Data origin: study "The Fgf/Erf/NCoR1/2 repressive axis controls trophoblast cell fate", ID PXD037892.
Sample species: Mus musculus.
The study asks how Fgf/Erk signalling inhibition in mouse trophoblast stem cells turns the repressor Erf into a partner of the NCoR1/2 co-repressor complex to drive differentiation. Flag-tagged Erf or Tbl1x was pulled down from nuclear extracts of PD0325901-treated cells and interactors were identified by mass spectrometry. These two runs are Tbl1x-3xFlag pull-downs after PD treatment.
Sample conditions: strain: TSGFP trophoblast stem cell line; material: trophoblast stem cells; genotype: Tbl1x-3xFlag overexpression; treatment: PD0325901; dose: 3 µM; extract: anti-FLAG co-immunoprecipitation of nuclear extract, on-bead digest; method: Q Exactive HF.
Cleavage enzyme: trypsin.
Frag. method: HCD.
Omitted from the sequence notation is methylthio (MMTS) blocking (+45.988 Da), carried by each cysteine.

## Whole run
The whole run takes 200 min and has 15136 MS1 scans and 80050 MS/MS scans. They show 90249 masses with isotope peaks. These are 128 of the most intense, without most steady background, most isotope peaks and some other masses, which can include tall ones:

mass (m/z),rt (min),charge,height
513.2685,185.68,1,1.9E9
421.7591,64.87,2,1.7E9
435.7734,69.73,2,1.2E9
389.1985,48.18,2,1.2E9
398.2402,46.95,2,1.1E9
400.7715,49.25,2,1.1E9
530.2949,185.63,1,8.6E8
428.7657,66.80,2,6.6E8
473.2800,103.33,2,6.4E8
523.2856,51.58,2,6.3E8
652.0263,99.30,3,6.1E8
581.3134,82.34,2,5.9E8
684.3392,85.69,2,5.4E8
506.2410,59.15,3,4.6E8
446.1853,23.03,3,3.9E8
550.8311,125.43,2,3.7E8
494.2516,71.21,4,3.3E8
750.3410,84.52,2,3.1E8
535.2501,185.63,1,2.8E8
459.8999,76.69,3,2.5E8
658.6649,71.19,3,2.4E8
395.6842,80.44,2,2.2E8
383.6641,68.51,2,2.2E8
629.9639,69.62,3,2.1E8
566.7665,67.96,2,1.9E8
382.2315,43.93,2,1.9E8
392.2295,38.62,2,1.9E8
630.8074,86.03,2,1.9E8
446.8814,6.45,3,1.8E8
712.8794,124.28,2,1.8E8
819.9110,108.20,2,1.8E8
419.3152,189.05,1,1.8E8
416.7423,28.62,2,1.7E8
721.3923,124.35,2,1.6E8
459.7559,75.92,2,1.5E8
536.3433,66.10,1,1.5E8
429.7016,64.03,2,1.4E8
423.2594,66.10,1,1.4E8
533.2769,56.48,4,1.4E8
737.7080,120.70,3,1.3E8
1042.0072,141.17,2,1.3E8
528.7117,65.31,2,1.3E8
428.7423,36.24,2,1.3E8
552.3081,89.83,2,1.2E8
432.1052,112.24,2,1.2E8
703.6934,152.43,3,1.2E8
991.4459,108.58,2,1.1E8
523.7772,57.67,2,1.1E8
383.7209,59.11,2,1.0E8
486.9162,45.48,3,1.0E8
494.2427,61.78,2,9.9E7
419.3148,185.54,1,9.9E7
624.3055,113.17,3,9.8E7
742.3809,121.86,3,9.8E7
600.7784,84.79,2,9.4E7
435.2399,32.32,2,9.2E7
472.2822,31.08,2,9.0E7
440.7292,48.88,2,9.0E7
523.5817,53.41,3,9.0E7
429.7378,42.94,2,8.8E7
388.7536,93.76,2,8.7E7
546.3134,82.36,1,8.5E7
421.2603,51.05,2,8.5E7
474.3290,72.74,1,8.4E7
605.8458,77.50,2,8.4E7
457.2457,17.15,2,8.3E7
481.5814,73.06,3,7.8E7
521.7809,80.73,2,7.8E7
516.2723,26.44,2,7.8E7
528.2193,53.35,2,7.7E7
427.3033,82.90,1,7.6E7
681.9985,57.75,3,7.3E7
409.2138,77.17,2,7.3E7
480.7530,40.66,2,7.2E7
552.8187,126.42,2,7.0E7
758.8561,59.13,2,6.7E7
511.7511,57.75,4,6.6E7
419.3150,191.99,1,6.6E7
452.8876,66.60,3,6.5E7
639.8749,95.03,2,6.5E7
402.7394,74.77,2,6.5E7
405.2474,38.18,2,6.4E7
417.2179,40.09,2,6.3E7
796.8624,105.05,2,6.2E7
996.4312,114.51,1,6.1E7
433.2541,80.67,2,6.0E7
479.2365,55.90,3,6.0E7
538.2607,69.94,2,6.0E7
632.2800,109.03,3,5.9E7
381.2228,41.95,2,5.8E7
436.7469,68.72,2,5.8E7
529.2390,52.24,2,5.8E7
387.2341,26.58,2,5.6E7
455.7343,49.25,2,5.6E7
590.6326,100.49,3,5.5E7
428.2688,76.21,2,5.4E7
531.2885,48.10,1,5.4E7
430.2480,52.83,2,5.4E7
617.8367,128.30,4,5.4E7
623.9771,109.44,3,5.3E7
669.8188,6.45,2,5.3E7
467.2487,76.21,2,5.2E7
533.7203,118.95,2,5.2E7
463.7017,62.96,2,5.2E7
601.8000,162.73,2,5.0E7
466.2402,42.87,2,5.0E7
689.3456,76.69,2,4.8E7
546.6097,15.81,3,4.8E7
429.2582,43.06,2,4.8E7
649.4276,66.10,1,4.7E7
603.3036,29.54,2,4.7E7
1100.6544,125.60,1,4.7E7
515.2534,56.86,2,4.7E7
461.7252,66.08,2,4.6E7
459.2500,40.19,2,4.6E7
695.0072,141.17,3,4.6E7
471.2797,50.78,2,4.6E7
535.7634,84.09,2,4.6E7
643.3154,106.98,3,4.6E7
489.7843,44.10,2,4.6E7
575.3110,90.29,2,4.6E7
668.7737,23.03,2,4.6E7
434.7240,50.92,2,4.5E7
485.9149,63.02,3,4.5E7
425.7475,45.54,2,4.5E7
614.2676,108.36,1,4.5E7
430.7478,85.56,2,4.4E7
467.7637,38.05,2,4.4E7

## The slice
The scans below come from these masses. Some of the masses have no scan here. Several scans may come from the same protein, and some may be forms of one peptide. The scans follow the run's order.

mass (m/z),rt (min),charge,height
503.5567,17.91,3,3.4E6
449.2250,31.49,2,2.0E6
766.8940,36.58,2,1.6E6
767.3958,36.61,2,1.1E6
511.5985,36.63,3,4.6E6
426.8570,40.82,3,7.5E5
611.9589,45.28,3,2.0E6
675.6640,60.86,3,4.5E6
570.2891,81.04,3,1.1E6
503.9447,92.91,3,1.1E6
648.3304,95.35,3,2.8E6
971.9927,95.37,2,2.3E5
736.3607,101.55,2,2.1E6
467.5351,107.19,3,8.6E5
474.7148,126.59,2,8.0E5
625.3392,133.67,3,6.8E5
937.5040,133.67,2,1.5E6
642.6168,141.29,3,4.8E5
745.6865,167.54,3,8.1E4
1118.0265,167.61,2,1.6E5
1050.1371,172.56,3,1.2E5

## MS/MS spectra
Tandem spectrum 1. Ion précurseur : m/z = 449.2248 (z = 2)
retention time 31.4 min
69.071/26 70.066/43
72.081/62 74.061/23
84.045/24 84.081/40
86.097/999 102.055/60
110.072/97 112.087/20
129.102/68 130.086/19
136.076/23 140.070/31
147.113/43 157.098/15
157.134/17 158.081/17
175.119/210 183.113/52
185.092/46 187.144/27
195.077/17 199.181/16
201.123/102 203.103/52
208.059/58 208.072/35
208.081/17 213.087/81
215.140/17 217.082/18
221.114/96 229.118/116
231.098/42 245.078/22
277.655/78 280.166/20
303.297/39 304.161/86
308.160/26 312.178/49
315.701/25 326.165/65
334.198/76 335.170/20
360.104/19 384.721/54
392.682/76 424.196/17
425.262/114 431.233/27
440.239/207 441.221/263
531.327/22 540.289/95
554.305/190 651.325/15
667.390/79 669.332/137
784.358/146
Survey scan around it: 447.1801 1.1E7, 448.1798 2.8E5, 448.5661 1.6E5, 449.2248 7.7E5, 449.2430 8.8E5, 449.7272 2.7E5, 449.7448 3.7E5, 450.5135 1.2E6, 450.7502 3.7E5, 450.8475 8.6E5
Match: IDEDLHR, probability 95%
Protein: MORC family CW-type zinc finger protein 4 (Morc4, Q8BMD7) (or a close relative)
Fragment assignments:
- 84.045: E-H2O immonium
- 86.097: L/I immonium
- 102.055: E immonium
- 110.072: H immonium
- 112.087: R-NH3 immonium
- 175.119: y1
- 201.123: a2
- 217.082: DE-CO internal
- 229.118: b2
- 245.078: DE internal
- 312.178: y2
- 326.165: y5-H2O++
- 335.170: y5++
- 360.104: DED internal
- 392.682: y6++
- 425.262: y3
- 540.289: y4
- 651.325: y5-H2O
- 669.332: y5
- 784.358: y6

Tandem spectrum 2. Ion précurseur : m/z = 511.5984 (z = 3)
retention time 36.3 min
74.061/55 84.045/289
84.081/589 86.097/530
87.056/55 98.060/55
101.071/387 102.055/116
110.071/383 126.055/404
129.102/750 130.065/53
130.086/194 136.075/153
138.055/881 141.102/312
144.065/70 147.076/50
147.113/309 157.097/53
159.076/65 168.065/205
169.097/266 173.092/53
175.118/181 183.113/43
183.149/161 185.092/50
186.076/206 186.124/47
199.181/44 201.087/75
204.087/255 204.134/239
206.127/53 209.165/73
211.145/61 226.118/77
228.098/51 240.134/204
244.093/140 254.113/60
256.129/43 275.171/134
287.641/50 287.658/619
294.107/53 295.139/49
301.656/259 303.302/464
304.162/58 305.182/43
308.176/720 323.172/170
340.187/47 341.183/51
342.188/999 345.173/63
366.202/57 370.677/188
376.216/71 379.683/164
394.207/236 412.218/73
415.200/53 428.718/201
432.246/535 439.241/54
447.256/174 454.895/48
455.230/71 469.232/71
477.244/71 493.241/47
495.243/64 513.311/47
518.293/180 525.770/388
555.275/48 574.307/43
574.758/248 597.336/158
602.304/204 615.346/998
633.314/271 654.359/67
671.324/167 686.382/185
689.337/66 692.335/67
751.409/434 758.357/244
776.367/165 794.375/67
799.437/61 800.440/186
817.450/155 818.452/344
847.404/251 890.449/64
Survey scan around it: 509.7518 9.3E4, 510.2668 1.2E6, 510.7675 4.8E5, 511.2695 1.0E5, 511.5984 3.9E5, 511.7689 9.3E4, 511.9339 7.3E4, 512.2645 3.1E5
Match: RANPYSSAAPAATAGK, probability 99%
Protein: MORC family CW-type zinc finger protein 4 (Morc4, Q8BMD7)
Fragment assignments:
- 74.061: y1++
- 84.081: K-NH3 immonium
- 87.056: N immonium
- 129.102: y1-H2O
- 130.086: y1-NH3
- 136.075: Y immonium
- 147.113: y1
- 186.124: y2-H2O
- 204.134: y2
- 240.134: AAP internal
- 275.171: y3
- 301.656: b5++
- 308.176: y7++
- 341.183: PAAT internal
- 342.188: b3
- 345.173: b6++
- 376.216: y4
- 379.683: b7-H2O++
- 412.218: PAATA internal
- 415.200: b8-H2O++
- 439.241: b4
- 447.256: y5
- 518.293: y6
- 574.307: a5
- 597.336: y7-H2O
- 602.304: b5
- 615.346: y7
- 671.324: b6-H2O
- 686.382: y8
- 689.337: b6
- 758.357: b7-H2O
- 776.367: b7
- 847.404: b8

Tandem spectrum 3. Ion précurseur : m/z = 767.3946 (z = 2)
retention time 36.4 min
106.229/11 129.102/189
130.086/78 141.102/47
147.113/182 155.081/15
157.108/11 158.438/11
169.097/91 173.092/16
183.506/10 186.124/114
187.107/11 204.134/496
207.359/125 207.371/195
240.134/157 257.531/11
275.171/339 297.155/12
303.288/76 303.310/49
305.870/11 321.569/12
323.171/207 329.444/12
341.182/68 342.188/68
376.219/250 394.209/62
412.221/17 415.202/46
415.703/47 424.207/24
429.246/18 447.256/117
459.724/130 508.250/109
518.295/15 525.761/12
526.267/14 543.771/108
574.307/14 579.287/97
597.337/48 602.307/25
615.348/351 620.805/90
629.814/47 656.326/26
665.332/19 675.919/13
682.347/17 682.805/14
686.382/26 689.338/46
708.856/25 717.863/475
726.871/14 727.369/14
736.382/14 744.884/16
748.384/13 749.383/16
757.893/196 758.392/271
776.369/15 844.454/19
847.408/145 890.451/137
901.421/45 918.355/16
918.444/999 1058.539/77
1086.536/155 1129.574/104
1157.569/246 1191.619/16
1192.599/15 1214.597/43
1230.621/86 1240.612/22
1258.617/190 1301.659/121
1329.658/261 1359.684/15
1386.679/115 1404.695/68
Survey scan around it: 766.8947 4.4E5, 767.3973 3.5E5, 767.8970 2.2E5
Match: RANPYSSAAPAATAGK at M+1, probability 99%
Protein: MORC family CW-type zinc finger protein 4 (Morc4, Q8BMD7)
Fragment assignments:
- 129.102: y1-H2O
- 130.086: y1-NH3
- 141.102: AP-CO internal
- 147.113: y1
- 155.081: AT-H2O internal
- 169.097: AP internal
- 173.092: AT internal
- 186.124: y2-H2O
- 187.107: y2-NH3
- 204.134: y2
- 240.134: AAP internal
- 275.171: y3
- 341.182: PAAT internal
- 342.188: b3
- 376.219: y4
- 412.221: PAATA internal
- 415.202: b8-H2O++
- 415.703: b8-H2O++ M+1
- 424.207: b8++
- 429.246: y5-H2O
- 447.256: y5
- 459.724: b9++
- 508.250: b10++
- 518.295: y6
- 543.771: b11++
- 574.307: a5
- 579.287: b12++
- 597.337: y7-H2O
- 602.307: b5
- 615.348: y7
- 620.805: b13-H2O++
- 629.814: b13++
- 656.326: b14-H2O++
- 665.332: b14++
- 686.382: y8
- 689.338: b6
- 757.893: precursor-H2O++
- 758.392: precursor-H2O++ M+1
- 776.369: b7
- 844.454: y10
- 847.408: b8
- 890.451: a9
- 901.421: b9-NH3
- 918.444: b9
- 1058.539: a11
- 1086.536: b11
- 1129.574: a12
- 1157.569: b12
- 1230.621: a13
- 1240.612: b13-H2O
- 1258.617: b13
- 1301.659: a14
- 1329.658: b14
- 1386.679: b15

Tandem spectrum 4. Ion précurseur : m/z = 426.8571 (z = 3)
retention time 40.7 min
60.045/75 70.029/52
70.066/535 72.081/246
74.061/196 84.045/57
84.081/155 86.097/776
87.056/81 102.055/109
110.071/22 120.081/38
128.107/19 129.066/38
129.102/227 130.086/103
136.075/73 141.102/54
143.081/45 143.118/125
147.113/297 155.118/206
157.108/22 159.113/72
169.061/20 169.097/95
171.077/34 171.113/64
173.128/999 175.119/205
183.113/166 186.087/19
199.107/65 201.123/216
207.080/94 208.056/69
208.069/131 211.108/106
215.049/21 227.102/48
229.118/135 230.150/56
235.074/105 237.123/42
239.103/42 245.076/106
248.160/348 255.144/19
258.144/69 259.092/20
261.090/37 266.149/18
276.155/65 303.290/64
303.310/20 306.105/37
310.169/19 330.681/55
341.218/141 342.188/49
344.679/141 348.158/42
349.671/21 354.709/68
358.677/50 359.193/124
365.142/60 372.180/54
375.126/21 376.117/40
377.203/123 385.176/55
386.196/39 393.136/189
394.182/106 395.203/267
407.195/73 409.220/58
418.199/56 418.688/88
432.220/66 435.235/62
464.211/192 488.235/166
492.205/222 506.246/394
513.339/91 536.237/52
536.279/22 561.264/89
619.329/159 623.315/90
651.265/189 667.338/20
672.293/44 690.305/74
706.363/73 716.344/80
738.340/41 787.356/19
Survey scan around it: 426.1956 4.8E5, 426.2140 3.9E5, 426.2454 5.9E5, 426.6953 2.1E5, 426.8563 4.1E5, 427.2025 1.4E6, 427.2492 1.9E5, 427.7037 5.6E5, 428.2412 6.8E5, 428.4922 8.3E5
Match: RCSVPEEQER, probability 99%
Protein: MORC family CW-type zinc finger protein 4 (Morc4, Q8BMD7)
Fragment assignments:
- 60.045: S immonium
- 70.066: P immonium
- 72.081: V immonium
- 84.045: E-H2O immonium
- 102.055: E immonium
- 157.108: y1-H2O
- 175.119: y1
- 306.105: b2
- 365.142: a3
- 375.126: b3-H2O
- 385.176: y6-H2O++
- 393.136: b3
- 394.182: y6++
- 432.220: y3
- 464.211: a4
- 492.205: b4
- 561.264: y4
- 672.293: y5-H2O
- 690.305: y5
- 787.356: y6
Likely also present: M(+15.99)SLEETK (2+), giving y1 147.113, b2 235.074, y2 248.160, b3 348.158, y3 377.203, y4 506.246, y5 619.329, y6 706.363

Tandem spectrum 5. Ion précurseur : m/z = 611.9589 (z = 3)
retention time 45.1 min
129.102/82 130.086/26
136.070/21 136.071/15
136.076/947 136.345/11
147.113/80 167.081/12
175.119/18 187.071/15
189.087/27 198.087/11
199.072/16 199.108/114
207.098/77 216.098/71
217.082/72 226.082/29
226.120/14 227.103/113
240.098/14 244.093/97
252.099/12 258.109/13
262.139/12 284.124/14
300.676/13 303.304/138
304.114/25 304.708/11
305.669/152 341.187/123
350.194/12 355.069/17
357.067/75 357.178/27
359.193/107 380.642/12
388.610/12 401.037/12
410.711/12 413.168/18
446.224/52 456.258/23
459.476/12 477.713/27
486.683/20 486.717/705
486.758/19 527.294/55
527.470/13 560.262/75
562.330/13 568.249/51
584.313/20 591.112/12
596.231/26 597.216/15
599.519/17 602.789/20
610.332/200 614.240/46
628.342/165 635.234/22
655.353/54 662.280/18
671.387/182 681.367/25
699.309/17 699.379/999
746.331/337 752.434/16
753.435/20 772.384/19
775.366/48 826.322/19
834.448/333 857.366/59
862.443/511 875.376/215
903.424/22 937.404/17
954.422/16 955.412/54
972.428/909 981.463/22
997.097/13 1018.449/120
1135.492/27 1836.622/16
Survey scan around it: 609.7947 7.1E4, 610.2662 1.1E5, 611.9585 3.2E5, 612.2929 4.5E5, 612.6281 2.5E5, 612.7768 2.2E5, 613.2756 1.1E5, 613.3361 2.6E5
Match: RVEAATAYPEGENSPDK, probability 99%
Protein: MORC family CW-type zinc finger protein 4 (Morc4, Q8BMD7)
Fragment assignments:
- 129.102: y1-H2O
- 130.086: y1-NH3
- 136.076: Y immonium
- 147.113: y1
- 187.071: EG internal
- 199.108: PE-CO internal
- 216.098: EN-CO internal
- 226.082: EN-H2O internal
- 227.103: PE internal
- 244.093: EN internal
- 262.139: y2
- 284.124: PEG internal
- 305.669: b6-H2O++
- 350.194: b7++
- 359.193: y3
- 413.168: PEGE internal
- 446.224: y4
- 456.258: b4
- 477.713: y9-H2O++
- 486.717: y9++
- 527.294: b5
- 568.249: y10++
- 610.332: b6-H2O
- 614.240: PEGENS internal
- 628.342: b6
- 671.387: a7
- 681.367: b7-H2O
- 699.379: b7
- 746.331: y7
- 834.448: a8
- 857.366: y8-H2O
- 862.443: b8
- 875.376: y8
- 954.422: y9-H2O
- 972.428: y9
- 1135.492: y10

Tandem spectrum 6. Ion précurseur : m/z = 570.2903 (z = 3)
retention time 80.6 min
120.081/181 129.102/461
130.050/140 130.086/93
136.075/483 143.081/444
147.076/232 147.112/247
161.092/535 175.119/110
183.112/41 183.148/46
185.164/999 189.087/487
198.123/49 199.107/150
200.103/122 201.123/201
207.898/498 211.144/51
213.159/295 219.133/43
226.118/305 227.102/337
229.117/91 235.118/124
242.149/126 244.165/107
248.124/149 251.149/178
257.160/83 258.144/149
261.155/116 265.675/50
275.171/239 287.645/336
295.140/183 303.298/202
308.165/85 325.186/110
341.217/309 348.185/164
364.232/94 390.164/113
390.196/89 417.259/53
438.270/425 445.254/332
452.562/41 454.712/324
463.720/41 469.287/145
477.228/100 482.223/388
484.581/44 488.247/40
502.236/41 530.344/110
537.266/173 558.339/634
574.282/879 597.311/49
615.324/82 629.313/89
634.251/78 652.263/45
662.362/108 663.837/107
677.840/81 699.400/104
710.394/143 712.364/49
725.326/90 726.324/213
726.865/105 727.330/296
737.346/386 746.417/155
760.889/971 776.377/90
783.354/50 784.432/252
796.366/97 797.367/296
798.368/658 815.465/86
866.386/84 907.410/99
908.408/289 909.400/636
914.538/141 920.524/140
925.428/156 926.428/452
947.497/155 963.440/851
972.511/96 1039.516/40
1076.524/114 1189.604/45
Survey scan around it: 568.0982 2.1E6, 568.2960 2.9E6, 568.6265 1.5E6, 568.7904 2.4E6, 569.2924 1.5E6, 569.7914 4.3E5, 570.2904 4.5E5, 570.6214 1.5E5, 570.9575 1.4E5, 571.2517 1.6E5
Match: STPPHLIPEYPESNK, probability 99%
Protein: MORC family CW-type zinc finger protein 4 (Morc4, Q8BMD7)
Fragment assignments:
- 129.102: y1-H2O
- 130.086: y1-NH3
- 136.075: Y immonium
- 147.112: y1
- 161.092: a2
- 189.087: b2
- 258.144: a3
- 261.155: y2
- 287.645: y5++
- 308.165: b6-H2O++
- 348.185: y3
- 364.232: HLI internal
- 390.164: PEY internal
- 445.254: PPHL internal
- 477.228: y4
- 482.223: y8++
- 502.236: b5-H2O
- 558.339: PPHLI internal
- 574.282: y5
- 615.324: b6-H2O
- 663.837: y11++
- 712.364: y12++
- 737.346: y6
- 746.417: b7
- 760.889: y13++
- 866.386: y7
- 963.440: y8
- 972.511: b9
- 1076.524: y9
- 1189.604: y10
Likely also present: VIQAGMFDQK (2+), giving b2 213.159, y2 275.171, b3 341.217, y3 390.196, y4 537.266, y6 725.326, y7 796.366

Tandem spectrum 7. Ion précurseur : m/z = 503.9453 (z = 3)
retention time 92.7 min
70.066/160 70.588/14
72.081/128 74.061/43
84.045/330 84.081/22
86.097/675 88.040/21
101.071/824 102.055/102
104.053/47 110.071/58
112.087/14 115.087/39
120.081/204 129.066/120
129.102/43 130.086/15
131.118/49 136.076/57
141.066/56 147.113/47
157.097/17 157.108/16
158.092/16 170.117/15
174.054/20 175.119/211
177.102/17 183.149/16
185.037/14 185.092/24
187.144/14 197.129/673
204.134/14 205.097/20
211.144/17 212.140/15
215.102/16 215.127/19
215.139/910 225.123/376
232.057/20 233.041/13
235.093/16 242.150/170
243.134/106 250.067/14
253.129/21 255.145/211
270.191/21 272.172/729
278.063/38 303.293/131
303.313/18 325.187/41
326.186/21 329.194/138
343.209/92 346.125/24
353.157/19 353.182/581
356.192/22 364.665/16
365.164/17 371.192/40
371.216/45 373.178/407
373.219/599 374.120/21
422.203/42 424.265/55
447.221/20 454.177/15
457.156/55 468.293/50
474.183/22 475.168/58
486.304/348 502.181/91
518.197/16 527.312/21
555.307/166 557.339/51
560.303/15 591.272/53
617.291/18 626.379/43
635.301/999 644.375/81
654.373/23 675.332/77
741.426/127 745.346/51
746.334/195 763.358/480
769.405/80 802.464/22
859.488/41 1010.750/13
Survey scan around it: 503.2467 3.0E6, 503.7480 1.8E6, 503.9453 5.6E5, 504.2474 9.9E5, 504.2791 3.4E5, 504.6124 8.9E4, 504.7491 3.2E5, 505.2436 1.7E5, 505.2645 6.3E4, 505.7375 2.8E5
Match: RLPGMVDPSTLPAR, probability 90%; or RLPGMVDPSTLAPR, probability 10%
The order of two neighbouring residues is in doubt.
Protein: MORC family CW-type zinc finger protein 4 (Morc4, Q8BMD7)
Fragment assignments (best match):
- 70.066: P immonium
- 72.081: V immonium
- 74.061: T immonium
- 86.097: L/I immonium
- 88.040: D immonium
- 104.053: M immonium
- 112.087: R-NH3 immonium
- 157.108: y1-H2O
- 158.092: y1-NH3
- 175.119: y1
- 270.191: b2
- 326.186: y3-NH3
- 343.209: y3
- 371.216: y7++
- 424.265: b4
- 527.312: a5
- 555.307: b5
- 557.339: y5
- 626.379: a6
- 644.375: y6
- 654.373: b6
- 741.426: y7
- 769.405: b7
Likely also present: ELQCLTPR (2+), giving b2 243.134, y2 272.172, b3 371.192, y3 373.219, y4 486.304, y5 635.301, y6 763.358

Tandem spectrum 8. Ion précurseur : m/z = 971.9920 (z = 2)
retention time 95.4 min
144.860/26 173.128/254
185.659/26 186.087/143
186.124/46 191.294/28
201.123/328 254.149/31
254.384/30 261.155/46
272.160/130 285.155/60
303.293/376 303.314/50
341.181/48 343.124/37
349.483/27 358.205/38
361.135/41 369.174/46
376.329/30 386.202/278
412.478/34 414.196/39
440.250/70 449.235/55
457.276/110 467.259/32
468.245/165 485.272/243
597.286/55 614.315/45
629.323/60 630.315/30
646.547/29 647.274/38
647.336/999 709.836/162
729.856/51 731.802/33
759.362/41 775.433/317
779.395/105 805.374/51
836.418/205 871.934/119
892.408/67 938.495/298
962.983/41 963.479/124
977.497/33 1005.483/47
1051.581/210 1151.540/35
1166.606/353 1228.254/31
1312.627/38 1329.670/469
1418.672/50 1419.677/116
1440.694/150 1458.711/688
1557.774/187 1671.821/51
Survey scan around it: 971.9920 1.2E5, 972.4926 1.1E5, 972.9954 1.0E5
Match: SLANVEYDIYKPTSTNK, probability 99%
Protein: MORC family CW-type zinc finger protein 4 (Morc4, Q8BMD7)
Fragment assignments:
- 173.128: a2
- 186.087: AN internal
- 201.123: b2
- 254.149: b3-H2O
- 261.155: y2
- 272.160: b3
- 285.155: ANV internal
- 369.174: b4-NH3
- 386.202: b4
- 414.196: ANVE internal
- 449.235: y4
- 457.276: a5
- 467.259: b5-H2O
- 468.245: b5-NH3
- 485.272: b5
- 597.286: b6-NH3
- 614.315: b6
- 629.323: y6-H2O
- 630.315: y6-NH3
- 647.336: y6
- 729.856: y12++
- 759.362: b7-H2O
- 775.433: y7
- 779.395: y13++
- 836.418: y14++
- 871.934: y15++
- 892.408: b8
- 938.495: y8
- 962.983: precursor-H2O++
- 963.479: precursor-NH3++
- 977.497: a9
- 1005.483: b9
- 1051.581: y9
- 1166.606: y10
- 1312.627: y11-NH3
- 1329.670: y11
- 1440.694: y12-H2O
- 1458.711: y12
- 1557.774: y13
- 1671.821: y14

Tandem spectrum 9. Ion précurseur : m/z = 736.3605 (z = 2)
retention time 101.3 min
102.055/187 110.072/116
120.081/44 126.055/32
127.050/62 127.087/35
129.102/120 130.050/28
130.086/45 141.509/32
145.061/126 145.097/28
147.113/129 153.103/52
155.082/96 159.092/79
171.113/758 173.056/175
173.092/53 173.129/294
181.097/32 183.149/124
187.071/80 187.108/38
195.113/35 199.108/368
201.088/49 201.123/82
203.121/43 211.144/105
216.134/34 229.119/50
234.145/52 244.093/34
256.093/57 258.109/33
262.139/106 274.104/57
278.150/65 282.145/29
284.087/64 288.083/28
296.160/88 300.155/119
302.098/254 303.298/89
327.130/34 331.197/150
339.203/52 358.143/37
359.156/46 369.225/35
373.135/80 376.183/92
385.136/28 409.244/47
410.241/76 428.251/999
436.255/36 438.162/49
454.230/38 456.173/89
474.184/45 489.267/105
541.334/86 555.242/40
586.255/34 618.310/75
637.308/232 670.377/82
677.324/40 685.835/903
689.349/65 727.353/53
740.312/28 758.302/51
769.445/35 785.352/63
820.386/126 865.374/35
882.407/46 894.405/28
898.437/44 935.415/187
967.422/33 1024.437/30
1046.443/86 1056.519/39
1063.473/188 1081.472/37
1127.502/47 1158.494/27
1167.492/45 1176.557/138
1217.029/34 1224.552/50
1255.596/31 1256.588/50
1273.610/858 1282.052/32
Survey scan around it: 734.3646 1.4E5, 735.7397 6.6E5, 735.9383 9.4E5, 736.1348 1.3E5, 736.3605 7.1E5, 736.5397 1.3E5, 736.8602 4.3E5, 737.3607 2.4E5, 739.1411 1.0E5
Match: TPPLQDMAELNDK, probability 99%
Protein: MORC family CW-type zinc finger protein 4 (Morc4, Q8BMD7)
Fragment assignments:
- 102.055: E immonium
- 129.102: y1-H2O
- 130.086: y1-NH3
- 147.113: y1
- 171.113: a2
- 173.092: AE-CO internal
- 181.097: b2-H2O
- 183.149: PL-CO internal
- 195.113: PP internal
- 199.108: b2
- 201.088: AE internal
- 211.144: PL internal
- 244.093: QD internal
- 262.139: y2
- 278.150: b3-H2O
- 296.160: b3
- 339.203: PLQ internal
- 359.156: y3-NH3
- 376.183: y3
- 409.244: b4
- 436.255: PPLQ internal
- 454.230: PLQD internal
- 489.267: y4
- 618.310: y5
- 637.308: y11++
- 677.324: y12-NH3++
- 685.835: y12++
- 689.349: y6
- 727.353: precursor-H2O++
- 820.386: y7
- 935.415: y8
- 1046.443: y9-NH3
- 1063.473: y9
- 1176.557: y10
- 1255.596: y11-H2O
- 1256.588: y11-NH3
- 1273.610: y11

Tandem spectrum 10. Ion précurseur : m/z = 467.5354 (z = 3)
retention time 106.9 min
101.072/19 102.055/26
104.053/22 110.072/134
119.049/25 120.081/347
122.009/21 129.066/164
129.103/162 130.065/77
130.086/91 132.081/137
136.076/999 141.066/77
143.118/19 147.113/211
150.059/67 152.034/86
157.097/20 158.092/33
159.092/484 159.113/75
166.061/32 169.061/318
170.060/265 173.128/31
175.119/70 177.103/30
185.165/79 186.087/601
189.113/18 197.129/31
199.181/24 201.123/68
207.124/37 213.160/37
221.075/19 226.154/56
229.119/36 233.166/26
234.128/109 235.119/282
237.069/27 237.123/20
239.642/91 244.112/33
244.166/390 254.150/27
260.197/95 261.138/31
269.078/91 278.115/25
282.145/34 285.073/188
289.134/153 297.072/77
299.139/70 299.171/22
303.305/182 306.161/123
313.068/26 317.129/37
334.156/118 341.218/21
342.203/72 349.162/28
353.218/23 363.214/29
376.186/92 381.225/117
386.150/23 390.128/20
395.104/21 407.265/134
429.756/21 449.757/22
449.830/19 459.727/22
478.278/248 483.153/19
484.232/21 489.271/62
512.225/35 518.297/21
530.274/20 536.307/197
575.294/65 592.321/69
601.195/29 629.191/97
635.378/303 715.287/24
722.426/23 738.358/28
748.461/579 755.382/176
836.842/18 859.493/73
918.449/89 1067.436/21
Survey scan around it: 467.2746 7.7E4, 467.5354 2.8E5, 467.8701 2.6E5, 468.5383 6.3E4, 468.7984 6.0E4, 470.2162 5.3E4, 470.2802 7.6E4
Match: WFCYYNPHPK, probability 99%
Protein: MORC family CW-type zinc finger protein 4 (Morc4, Q8BMD7)
Fragment assignments:
- 110.072: H immonium
- 120.081: F immonium
- 129.103: y1-H2O
- 130.086: y1-NH3
- 136.076: Y immonium
- 147.113: y1
- 159.092: W immonium
- 226.154: y2-H2O
- 239.642: y4++
- 244.166: y2
- 306.161: a2
- 334.156: b2
- 349.162: NPH internal
- 363.214: y3-H2O
- 381.225: y3
- 459.727: y7++
- 478.278: y4
- 483.153: b3
- 512.225: YNPH internal
- 575.294: y5-NH3
- 592.321: y5
- 738.358: y6-NH3
- 755.382: y6
- 918.449: y7
- 1067.436: y8

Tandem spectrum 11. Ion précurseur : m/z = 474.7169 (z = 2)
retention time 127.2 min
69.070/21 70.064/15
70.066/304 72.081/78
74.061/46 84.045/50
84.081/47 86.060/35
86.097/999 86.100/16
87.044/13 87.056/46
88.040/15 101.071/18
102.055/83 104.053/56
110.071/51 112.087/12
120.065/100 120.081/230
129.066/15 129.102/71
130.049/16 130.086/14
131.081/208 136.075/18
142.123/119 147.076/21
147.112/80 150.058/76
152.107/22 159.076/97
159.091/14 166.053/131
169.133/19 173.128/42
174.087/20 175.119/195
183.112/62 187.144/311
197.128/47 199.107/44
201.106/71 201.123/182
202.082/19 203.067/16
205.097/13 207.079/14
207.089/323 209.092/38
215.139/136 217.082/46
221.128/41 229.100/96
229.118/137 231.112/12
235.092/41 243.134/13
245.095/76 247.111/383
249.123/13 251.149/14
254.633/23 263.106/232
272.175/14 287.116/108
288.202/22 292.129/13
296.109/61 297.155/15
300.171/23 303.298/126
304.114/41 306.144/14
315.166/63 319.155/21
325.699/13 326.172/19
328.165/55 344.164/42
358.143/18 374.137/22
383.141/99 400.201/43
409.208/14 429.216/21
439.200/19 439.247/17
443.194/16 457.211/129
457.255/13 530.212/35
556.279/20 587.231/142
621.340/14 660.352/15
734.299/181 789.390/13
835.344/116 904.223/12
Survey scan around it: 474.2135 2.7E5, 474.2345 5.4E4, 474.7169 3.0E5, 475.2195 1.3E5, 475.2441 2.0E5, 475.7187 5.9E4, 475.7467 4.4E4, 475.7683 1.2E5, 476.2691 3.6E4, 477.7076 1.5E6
Match: ITFGFSCK, probability 99%
Protein: MORC family CW-type zinc finger protein 4 (Morc4, Q8BMD7)
Fragment assignments:
- 74.061: T immonium
- 84.081: K-NH3 immonium
- 86.097: L/I immonium
- 120.081: F immonium
- 129.102: y1-H2O
- 130.086: y1-NH3
- 147.112: y1
- 187.144: a2
- 197.128: b2-H2O
- 215.139: b2
- 292.129: GFS internal
- 296.109: y2
- 306.144: TFG internal
- 383.141: y3
- 439.200: FGFS internal
- 530.212: y4
- 587.231: y5
- 734.299: y6
- 835.344: y7

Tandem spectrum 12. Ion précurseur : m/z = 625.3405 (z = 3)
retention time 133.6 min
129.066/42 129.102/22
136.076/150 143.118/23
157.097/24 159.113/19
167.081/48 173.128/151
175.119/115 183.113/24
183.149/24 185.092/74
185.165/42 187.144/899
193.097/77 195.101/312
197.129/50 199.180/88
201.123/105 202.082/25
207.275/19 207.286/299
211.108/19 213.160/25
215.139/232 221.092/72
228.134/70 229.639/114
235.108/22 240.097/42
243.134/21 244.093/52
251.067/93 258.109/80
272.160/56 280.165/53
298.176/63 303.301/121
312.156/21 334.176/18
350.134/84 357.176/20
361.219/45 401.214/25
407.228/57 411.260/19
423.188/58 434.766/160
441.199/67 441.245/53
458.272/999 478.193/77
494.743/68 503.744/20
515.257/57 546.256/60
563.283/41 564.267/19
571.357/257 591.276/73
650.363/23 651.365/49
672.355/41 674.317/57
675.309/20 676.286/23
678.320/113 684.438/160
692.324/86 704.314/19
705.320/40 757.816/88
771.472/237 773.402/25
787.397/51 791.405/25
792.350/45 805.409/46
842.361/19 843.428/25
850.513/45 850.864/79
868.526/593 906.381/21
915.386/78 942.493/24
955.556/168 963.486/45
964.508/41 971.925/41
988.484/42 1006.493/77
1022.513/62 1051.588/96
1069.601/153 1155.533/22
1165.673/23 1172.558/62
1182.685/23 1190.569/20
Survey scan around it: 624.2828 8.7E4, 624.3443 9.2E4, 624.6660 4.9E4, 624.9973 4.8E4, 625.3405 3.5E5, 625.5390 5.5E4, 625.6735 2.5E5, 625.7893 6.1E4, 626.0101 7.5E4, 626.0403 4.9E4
Match: TIGYEQINSPSLLPSVR, probability 99%
Protein: MORC family CW-type zinc finger protein 4 (Morc4, Q8BMD7)
Fragment assignments:
- 136.076: Y immonium
- 157.097: SP-CO internal
- 167.081: SP-H2O internal
- 173.128: SL-CO internal
- 175.119: y1
- 183.113: SL-H2O internal
- 185.092: SP internal
- 187.144: a2
- 193.097: GY-CO internal
- 197.129: b2-H2O
- 201.123: SL internal
- 202.082: NS internal
- 215.139: b2
- 221.092: GY internal
- 228.134: IN internal
- 229.639: y4++
- 240.097: EQ-H2O internal
- 258.109: EQ internal
- 272.160: b3
- 280.165: PSL-H2O internal
- 298.176: PSL internal
- 334.176: IGY internal
- 350.134: GYE internal
- 361.219: y3
- 411.260: PSLL internal
- 434.766: y8++
- 441.245: y4-NH3
- 458.272: y4
- 478.193: GYEQ internal
- 546.256: b5-H2O
- 564.267: b5
- 571.357: y5
- 674.317: b6-H2O
- 684.438: y6
- 692.324: b6
- 771.472: y7
- 787.397: b7-H2O
- 805.409: b7
- 850.513: y8-H2O
- 868.526: y8
- 955.556: y9
- 1006.493: b9
- 1051.588: y10-H2O
- 1069.601: y10
- 1172.558: b11-H2O
- 1182.685: y11
- 1190.569: b11

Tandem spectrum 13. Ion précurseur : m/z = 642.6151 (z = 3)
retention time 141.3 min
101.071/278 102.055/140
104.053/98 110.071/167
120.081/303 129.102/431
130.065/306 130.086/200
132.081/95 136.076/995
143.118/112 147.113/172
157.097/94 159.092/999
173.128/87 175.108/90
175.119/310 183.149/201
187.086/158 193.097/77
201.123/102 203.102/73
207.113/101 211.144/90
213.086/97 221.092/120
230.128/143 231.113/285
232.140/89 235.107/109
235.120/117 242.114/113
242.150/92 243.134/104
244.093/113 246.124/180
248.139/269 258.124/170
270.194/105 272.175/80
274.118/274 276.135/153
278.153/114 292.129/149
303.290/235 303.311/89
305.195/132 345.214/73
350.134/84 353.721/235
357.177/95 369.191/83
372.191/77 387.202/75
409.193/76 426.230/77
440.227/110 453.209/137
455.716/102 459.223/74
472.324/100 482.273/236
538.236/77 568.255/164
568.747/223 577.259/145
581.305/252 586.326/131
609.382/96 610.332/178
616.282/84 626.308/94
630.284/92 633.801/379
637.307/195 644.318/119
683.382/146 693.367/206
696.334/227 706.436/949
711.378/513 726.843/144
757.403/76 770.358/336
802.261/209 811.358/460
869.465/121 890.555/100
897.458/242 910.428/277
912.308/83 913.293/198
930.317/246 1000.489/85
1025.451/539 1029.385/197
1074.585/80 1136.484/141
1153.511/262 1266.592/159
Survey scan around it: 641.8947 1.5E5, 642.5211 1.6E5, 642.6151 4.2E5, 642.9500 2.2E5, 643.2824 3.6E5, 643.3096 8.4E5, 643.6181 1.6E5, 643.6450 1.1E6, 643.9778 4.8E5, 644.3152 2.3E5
Match: RIPDQTWVQCDECLK, probability 99%
Protein: MORC family CW-type zinc finger protein 4 (Morc4, Q8BMD7)
Fragment assignments:
- 101.071: Q immonium
- 102.055: E immonium
- 129.102: y1-H2O
- 130.086: y1-NH3
- 147.113: y1
- 159.092: W immonium
- 175.119: b3-H2O++
- 270.194: b2
- 369.191: TWV-H2O internal
- 387.202: TWV internal
- 409.193: y3
- 440.227: b7-H2O++
- 482.273: b4
- 538.236: y4
- 610.332: b5
- 683.382: a6
- 693.367: b6-H2O
- 711.378: b6
- 802.261: y6
- 869.465: a7
- 897.458: b7
- 912.308: y7-H2O
- 913.293: y7-NH3
- 930.317: y7
- 1029.385: y8
Likely also present: QFISWLQDVDDKYDR (3+), giving b2 276.135, y3 453.209, y4 581.305, y5 696.334, y6 811.358, y7 910.428, y8 1025.451, y9 1153.511, y10 1266.592

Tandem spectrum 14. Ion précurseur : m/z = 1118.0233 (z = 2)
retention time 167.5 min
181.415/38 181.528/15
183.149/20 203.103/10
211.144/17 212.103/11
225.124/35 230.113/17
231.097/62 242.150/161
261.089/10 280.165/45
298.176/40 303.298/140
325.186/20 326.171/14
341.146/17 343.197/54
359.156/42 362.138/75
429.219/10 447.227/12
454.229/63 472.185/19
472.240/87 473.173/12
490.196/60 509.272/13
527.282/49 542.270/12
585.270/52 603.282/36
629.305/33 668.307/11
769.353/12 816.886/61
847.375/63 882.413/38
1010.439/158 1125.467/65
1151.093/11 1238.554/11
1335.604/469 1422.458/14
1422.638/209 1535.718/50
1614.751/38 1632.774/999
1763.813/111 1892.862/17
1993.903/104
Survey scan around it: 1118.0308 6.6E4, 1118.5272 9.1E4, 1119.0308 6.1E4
Match: IQTEMPLSPIDYSMSGFYR, probability 99%
Protein: MORC family CW-type zinc finger protein 4 (Morc4, Q8BMD7)
Fragment assignments:
- 183.149: PL-CO internal
- 203.103: TE-CO internal
- 211.144: PL internal
- 212.103: QT-H2O internal
- 225.124: b2-NH3
- 230.113: QT internal
- 231.097: TE internal
- 242.150: b2
- 261.089: EM internal
- 280.165: PLS-H2O internal
- 298.176: PLS internal
- 325.186: b3-H2O
- 326.171: b3-NH3
- 341.146: QTE-H2O internal
- 343.197: b3
- 359.156: QTE internal
- 362.138: TEM internal
- 429.219: MPLS internal
- 454.229: b4-H2O
- 472.240: b4
- 490.196: QTEM internal
- 542.270: y4
- 585.270: b5-H2O
- 603.282: b5
- 629.305: y5
- 668.307: y11++
- 816.886: y14++
- 847.375: y7
- 882.413: y15++
- 1010.439: y8
- 1125.467: y9
- 1238.554: y10
- 1335.604: y11
- 1422.638: y12
- 1535.718: y13
- 1614.751: y14-H2O
- 1632.774: y14
- 1763.813: y15
- 1892.862: y16
- 1993.903: y17

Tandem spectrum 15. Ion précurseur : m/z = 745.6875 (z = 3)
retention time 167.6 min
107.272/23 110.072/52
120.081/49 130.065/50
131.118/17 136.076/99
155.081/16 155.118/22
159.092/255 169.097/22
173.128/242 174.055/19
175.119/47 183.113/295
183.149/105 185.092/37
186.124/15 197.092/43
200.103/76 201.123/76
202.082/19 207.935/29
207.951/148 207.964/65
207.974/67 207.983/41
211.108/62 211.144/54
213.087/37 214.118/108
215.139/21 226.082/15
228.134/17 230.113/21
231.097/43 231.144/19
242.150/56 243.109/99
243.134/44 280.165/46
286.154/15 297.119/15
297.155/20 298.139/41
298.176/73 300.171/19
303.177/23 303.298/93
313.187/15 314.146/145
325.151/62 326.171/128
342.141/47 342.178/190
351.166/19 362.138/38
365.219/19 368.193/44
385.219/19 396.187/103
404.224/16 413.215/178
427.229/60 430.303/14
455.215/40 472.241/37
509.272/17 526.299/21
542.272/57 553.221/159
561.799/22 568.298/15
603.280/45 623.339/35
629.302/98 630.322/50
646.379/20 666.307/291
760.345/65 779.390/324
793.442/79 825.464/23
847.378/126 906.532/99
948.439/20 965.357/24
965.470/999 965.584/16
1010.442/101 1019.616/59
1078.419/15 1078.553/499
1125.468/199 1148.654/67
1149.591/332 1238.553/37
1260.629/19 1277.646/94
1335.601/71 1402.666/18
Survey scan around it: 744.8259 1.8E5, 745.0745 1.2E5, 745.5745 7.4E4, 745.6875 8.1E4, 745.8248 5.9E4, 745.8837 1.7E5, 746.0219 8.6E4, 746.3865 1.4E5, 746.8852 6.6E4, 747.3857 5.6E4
Same neutral mass as scan 14, at another charge and at about the same time. Shared peaks include scan 14's b5, y4, y5, y7, y8, y9, y10 and y11.
Match: IQTEMPLSPIDYSMSGFYR, probability 99%
Protein: MORC family CW-type zinc finger protein 4 (Morc4, Q8BMD7)
Fragment assignments:
- 120.081: F immonium
- 136.076: Y immonium
- 175.119: y1
- 242.150: b2
- 326.171: b3-NH3
- 455.215: b4-NH3
- 472.241: b4
- 542.272: y4
- 603.280: b5
- 629.302: y5
- 760.345: y6
- 847.378: y7
- 1010.442: y8
- 1125.468: y9
- 1238.553: y10
- 1335.601: y11
Likely also present: VNQAIWLLCTGAR (2+), giving b2 214.118, y3 303.177, b3 342.178, y4 404.224, b4 413.215, b5 526.299, y5 553.221, y6 666.307, y7 779.390, b7 825.464, y8 965.470, y9 1078.553, y10 1149.591, y11 1277.646

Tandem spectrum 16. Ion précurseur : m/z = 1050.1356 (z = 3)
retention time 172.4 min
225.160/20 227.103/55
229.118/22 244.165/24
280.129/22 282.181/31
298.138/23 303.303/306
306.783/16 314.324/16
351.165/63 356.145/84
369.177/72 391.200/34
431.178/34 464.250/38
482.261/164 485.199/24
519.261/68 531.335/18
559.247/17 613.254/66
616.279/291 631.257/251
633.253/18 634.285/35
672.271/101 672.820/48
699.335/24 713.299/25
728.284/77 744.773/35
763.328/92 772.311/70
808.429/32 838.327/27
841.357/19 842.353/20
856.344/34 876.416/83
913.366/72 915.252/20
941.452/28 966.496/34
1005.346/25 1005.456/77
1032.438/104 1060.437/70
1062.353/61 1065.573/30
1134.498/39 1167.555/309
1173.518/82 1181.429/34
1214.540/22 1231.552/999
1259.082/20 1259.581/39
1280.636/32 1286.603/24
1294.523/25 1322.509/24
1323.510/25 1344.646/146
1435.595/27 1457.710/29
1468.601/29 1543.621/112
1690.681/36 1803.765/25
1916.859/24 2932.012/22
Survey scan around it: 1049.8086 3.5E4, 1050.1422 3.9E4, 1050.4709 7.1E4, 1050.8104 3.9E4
Match: EAPALCPGSQDQDQGFLLPEELEDQM(+15.99)PK at M+1, probability 98%
Protein: MORC family CW-type zinc finger protein 4 (Morc4, Q8BMD7)
Fragment assignments:
- 227.103: PE internal
- 244.165: y2
- 280.129: b3-H2O
- 282.181: PAL internal
- 298.138: b3
- 351.165: b4-H2O
- 356.145: PEE internal
- 369.177: b4
- 391.200: y3
- 431.178: PALC internal
- 464.250: b5-H2O
- 482.261: b5
- 485.199: PGSQD internal
- 519.261: y4
- 613.254: PGSQDQ internal
- 616.279: y10++
- 631.257: b6
- 634.285: y5
- 672.820: y11++
- 699.335: y6-CH4SO
- 713.299: PEELED internal
- 763.328: y6
- 876.416: y7
- 941.452: y8-CH4SO
- 1005.456: y8
- 1134.498: y9
- 1167.555: y10-CH4SO
- 1173.518: y20-NH3++
- 1231.552: y10
- 1259.082: y22++
- 1259.581: y22++ M+1
- 1280.636: y11-CH4SO
- 1344.646: y11
- 1457.710: y12
- 1543.621: b15
- 1690.681: b16
- 1803.765: b17
- 1916.859: b18

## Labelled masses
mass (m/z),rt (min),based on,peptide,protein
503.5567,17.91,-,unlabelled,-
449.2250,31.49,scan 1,IDEDLHR,Morc4 (or a close relative)
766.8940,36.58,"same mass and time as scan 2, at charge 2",RANPYSSAAPAATAGK,Morc4
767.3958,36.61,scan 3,RANPYSSAAPAATAGK at M+1,Morc4
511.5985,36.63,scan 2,RANPYSSAAPAATAGK,Morc4
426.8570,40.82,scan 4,RCSVPEEQER,Morc4
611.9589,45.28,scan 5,RVEAATAYPEGENSPDK,Morc4
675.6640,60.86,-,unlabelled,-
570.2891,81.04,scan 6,STPPHLIPEYPESNK,Morc4
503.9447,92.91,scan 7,RLPGMVDPSTLPAR,Morc4
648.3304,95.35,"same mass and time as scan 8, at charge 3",SLANVEYDIYKPTSTNK,Morc4
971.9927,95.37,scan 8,SLANVEYDIYKPTSTNK,Morc4
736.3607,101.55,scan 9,TPPLQDMAELNDK,Morc4
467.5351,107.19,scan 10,WFCYYNPHPK,Morc4
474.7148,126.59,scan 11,ITFGFSCK,Morc4
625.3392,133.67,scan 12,TIGYEQINSPSLLPSVR,Morc4
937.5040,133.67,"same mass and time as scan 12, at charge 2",TIGYEQINSPSLLPSVR,Morc4
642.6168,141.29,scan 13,RIPDQTWVQCDECLK,Morc4
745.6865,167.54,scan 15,IQTEMPLSPIDYSMSGFYR,Morc4
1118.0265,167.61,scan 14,IQTEMPLSPIDYSMSGFYR,Morc4
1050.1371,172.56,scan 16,EAPALCPGSQDQDQGFLLPEELEDQM(+15.99)PK at M+1,Morc4

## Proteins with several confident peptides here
- Scans 1, 2, 3, 4, 5, 6, 7, 8, 9, 10, 11, 12, 13, 14, 15 and 16: 14 peptides of MORC family CW-type zinc finger protein 4 (Morc4, Q8BMD7). These scans cover residues 298-314, 318-325, 417-431, 434-457, 460-476, 507-536, 574-609, 615-629, 636-663 and 724-739 of its 928 residues. 1 of the peptides could also come from a close relative.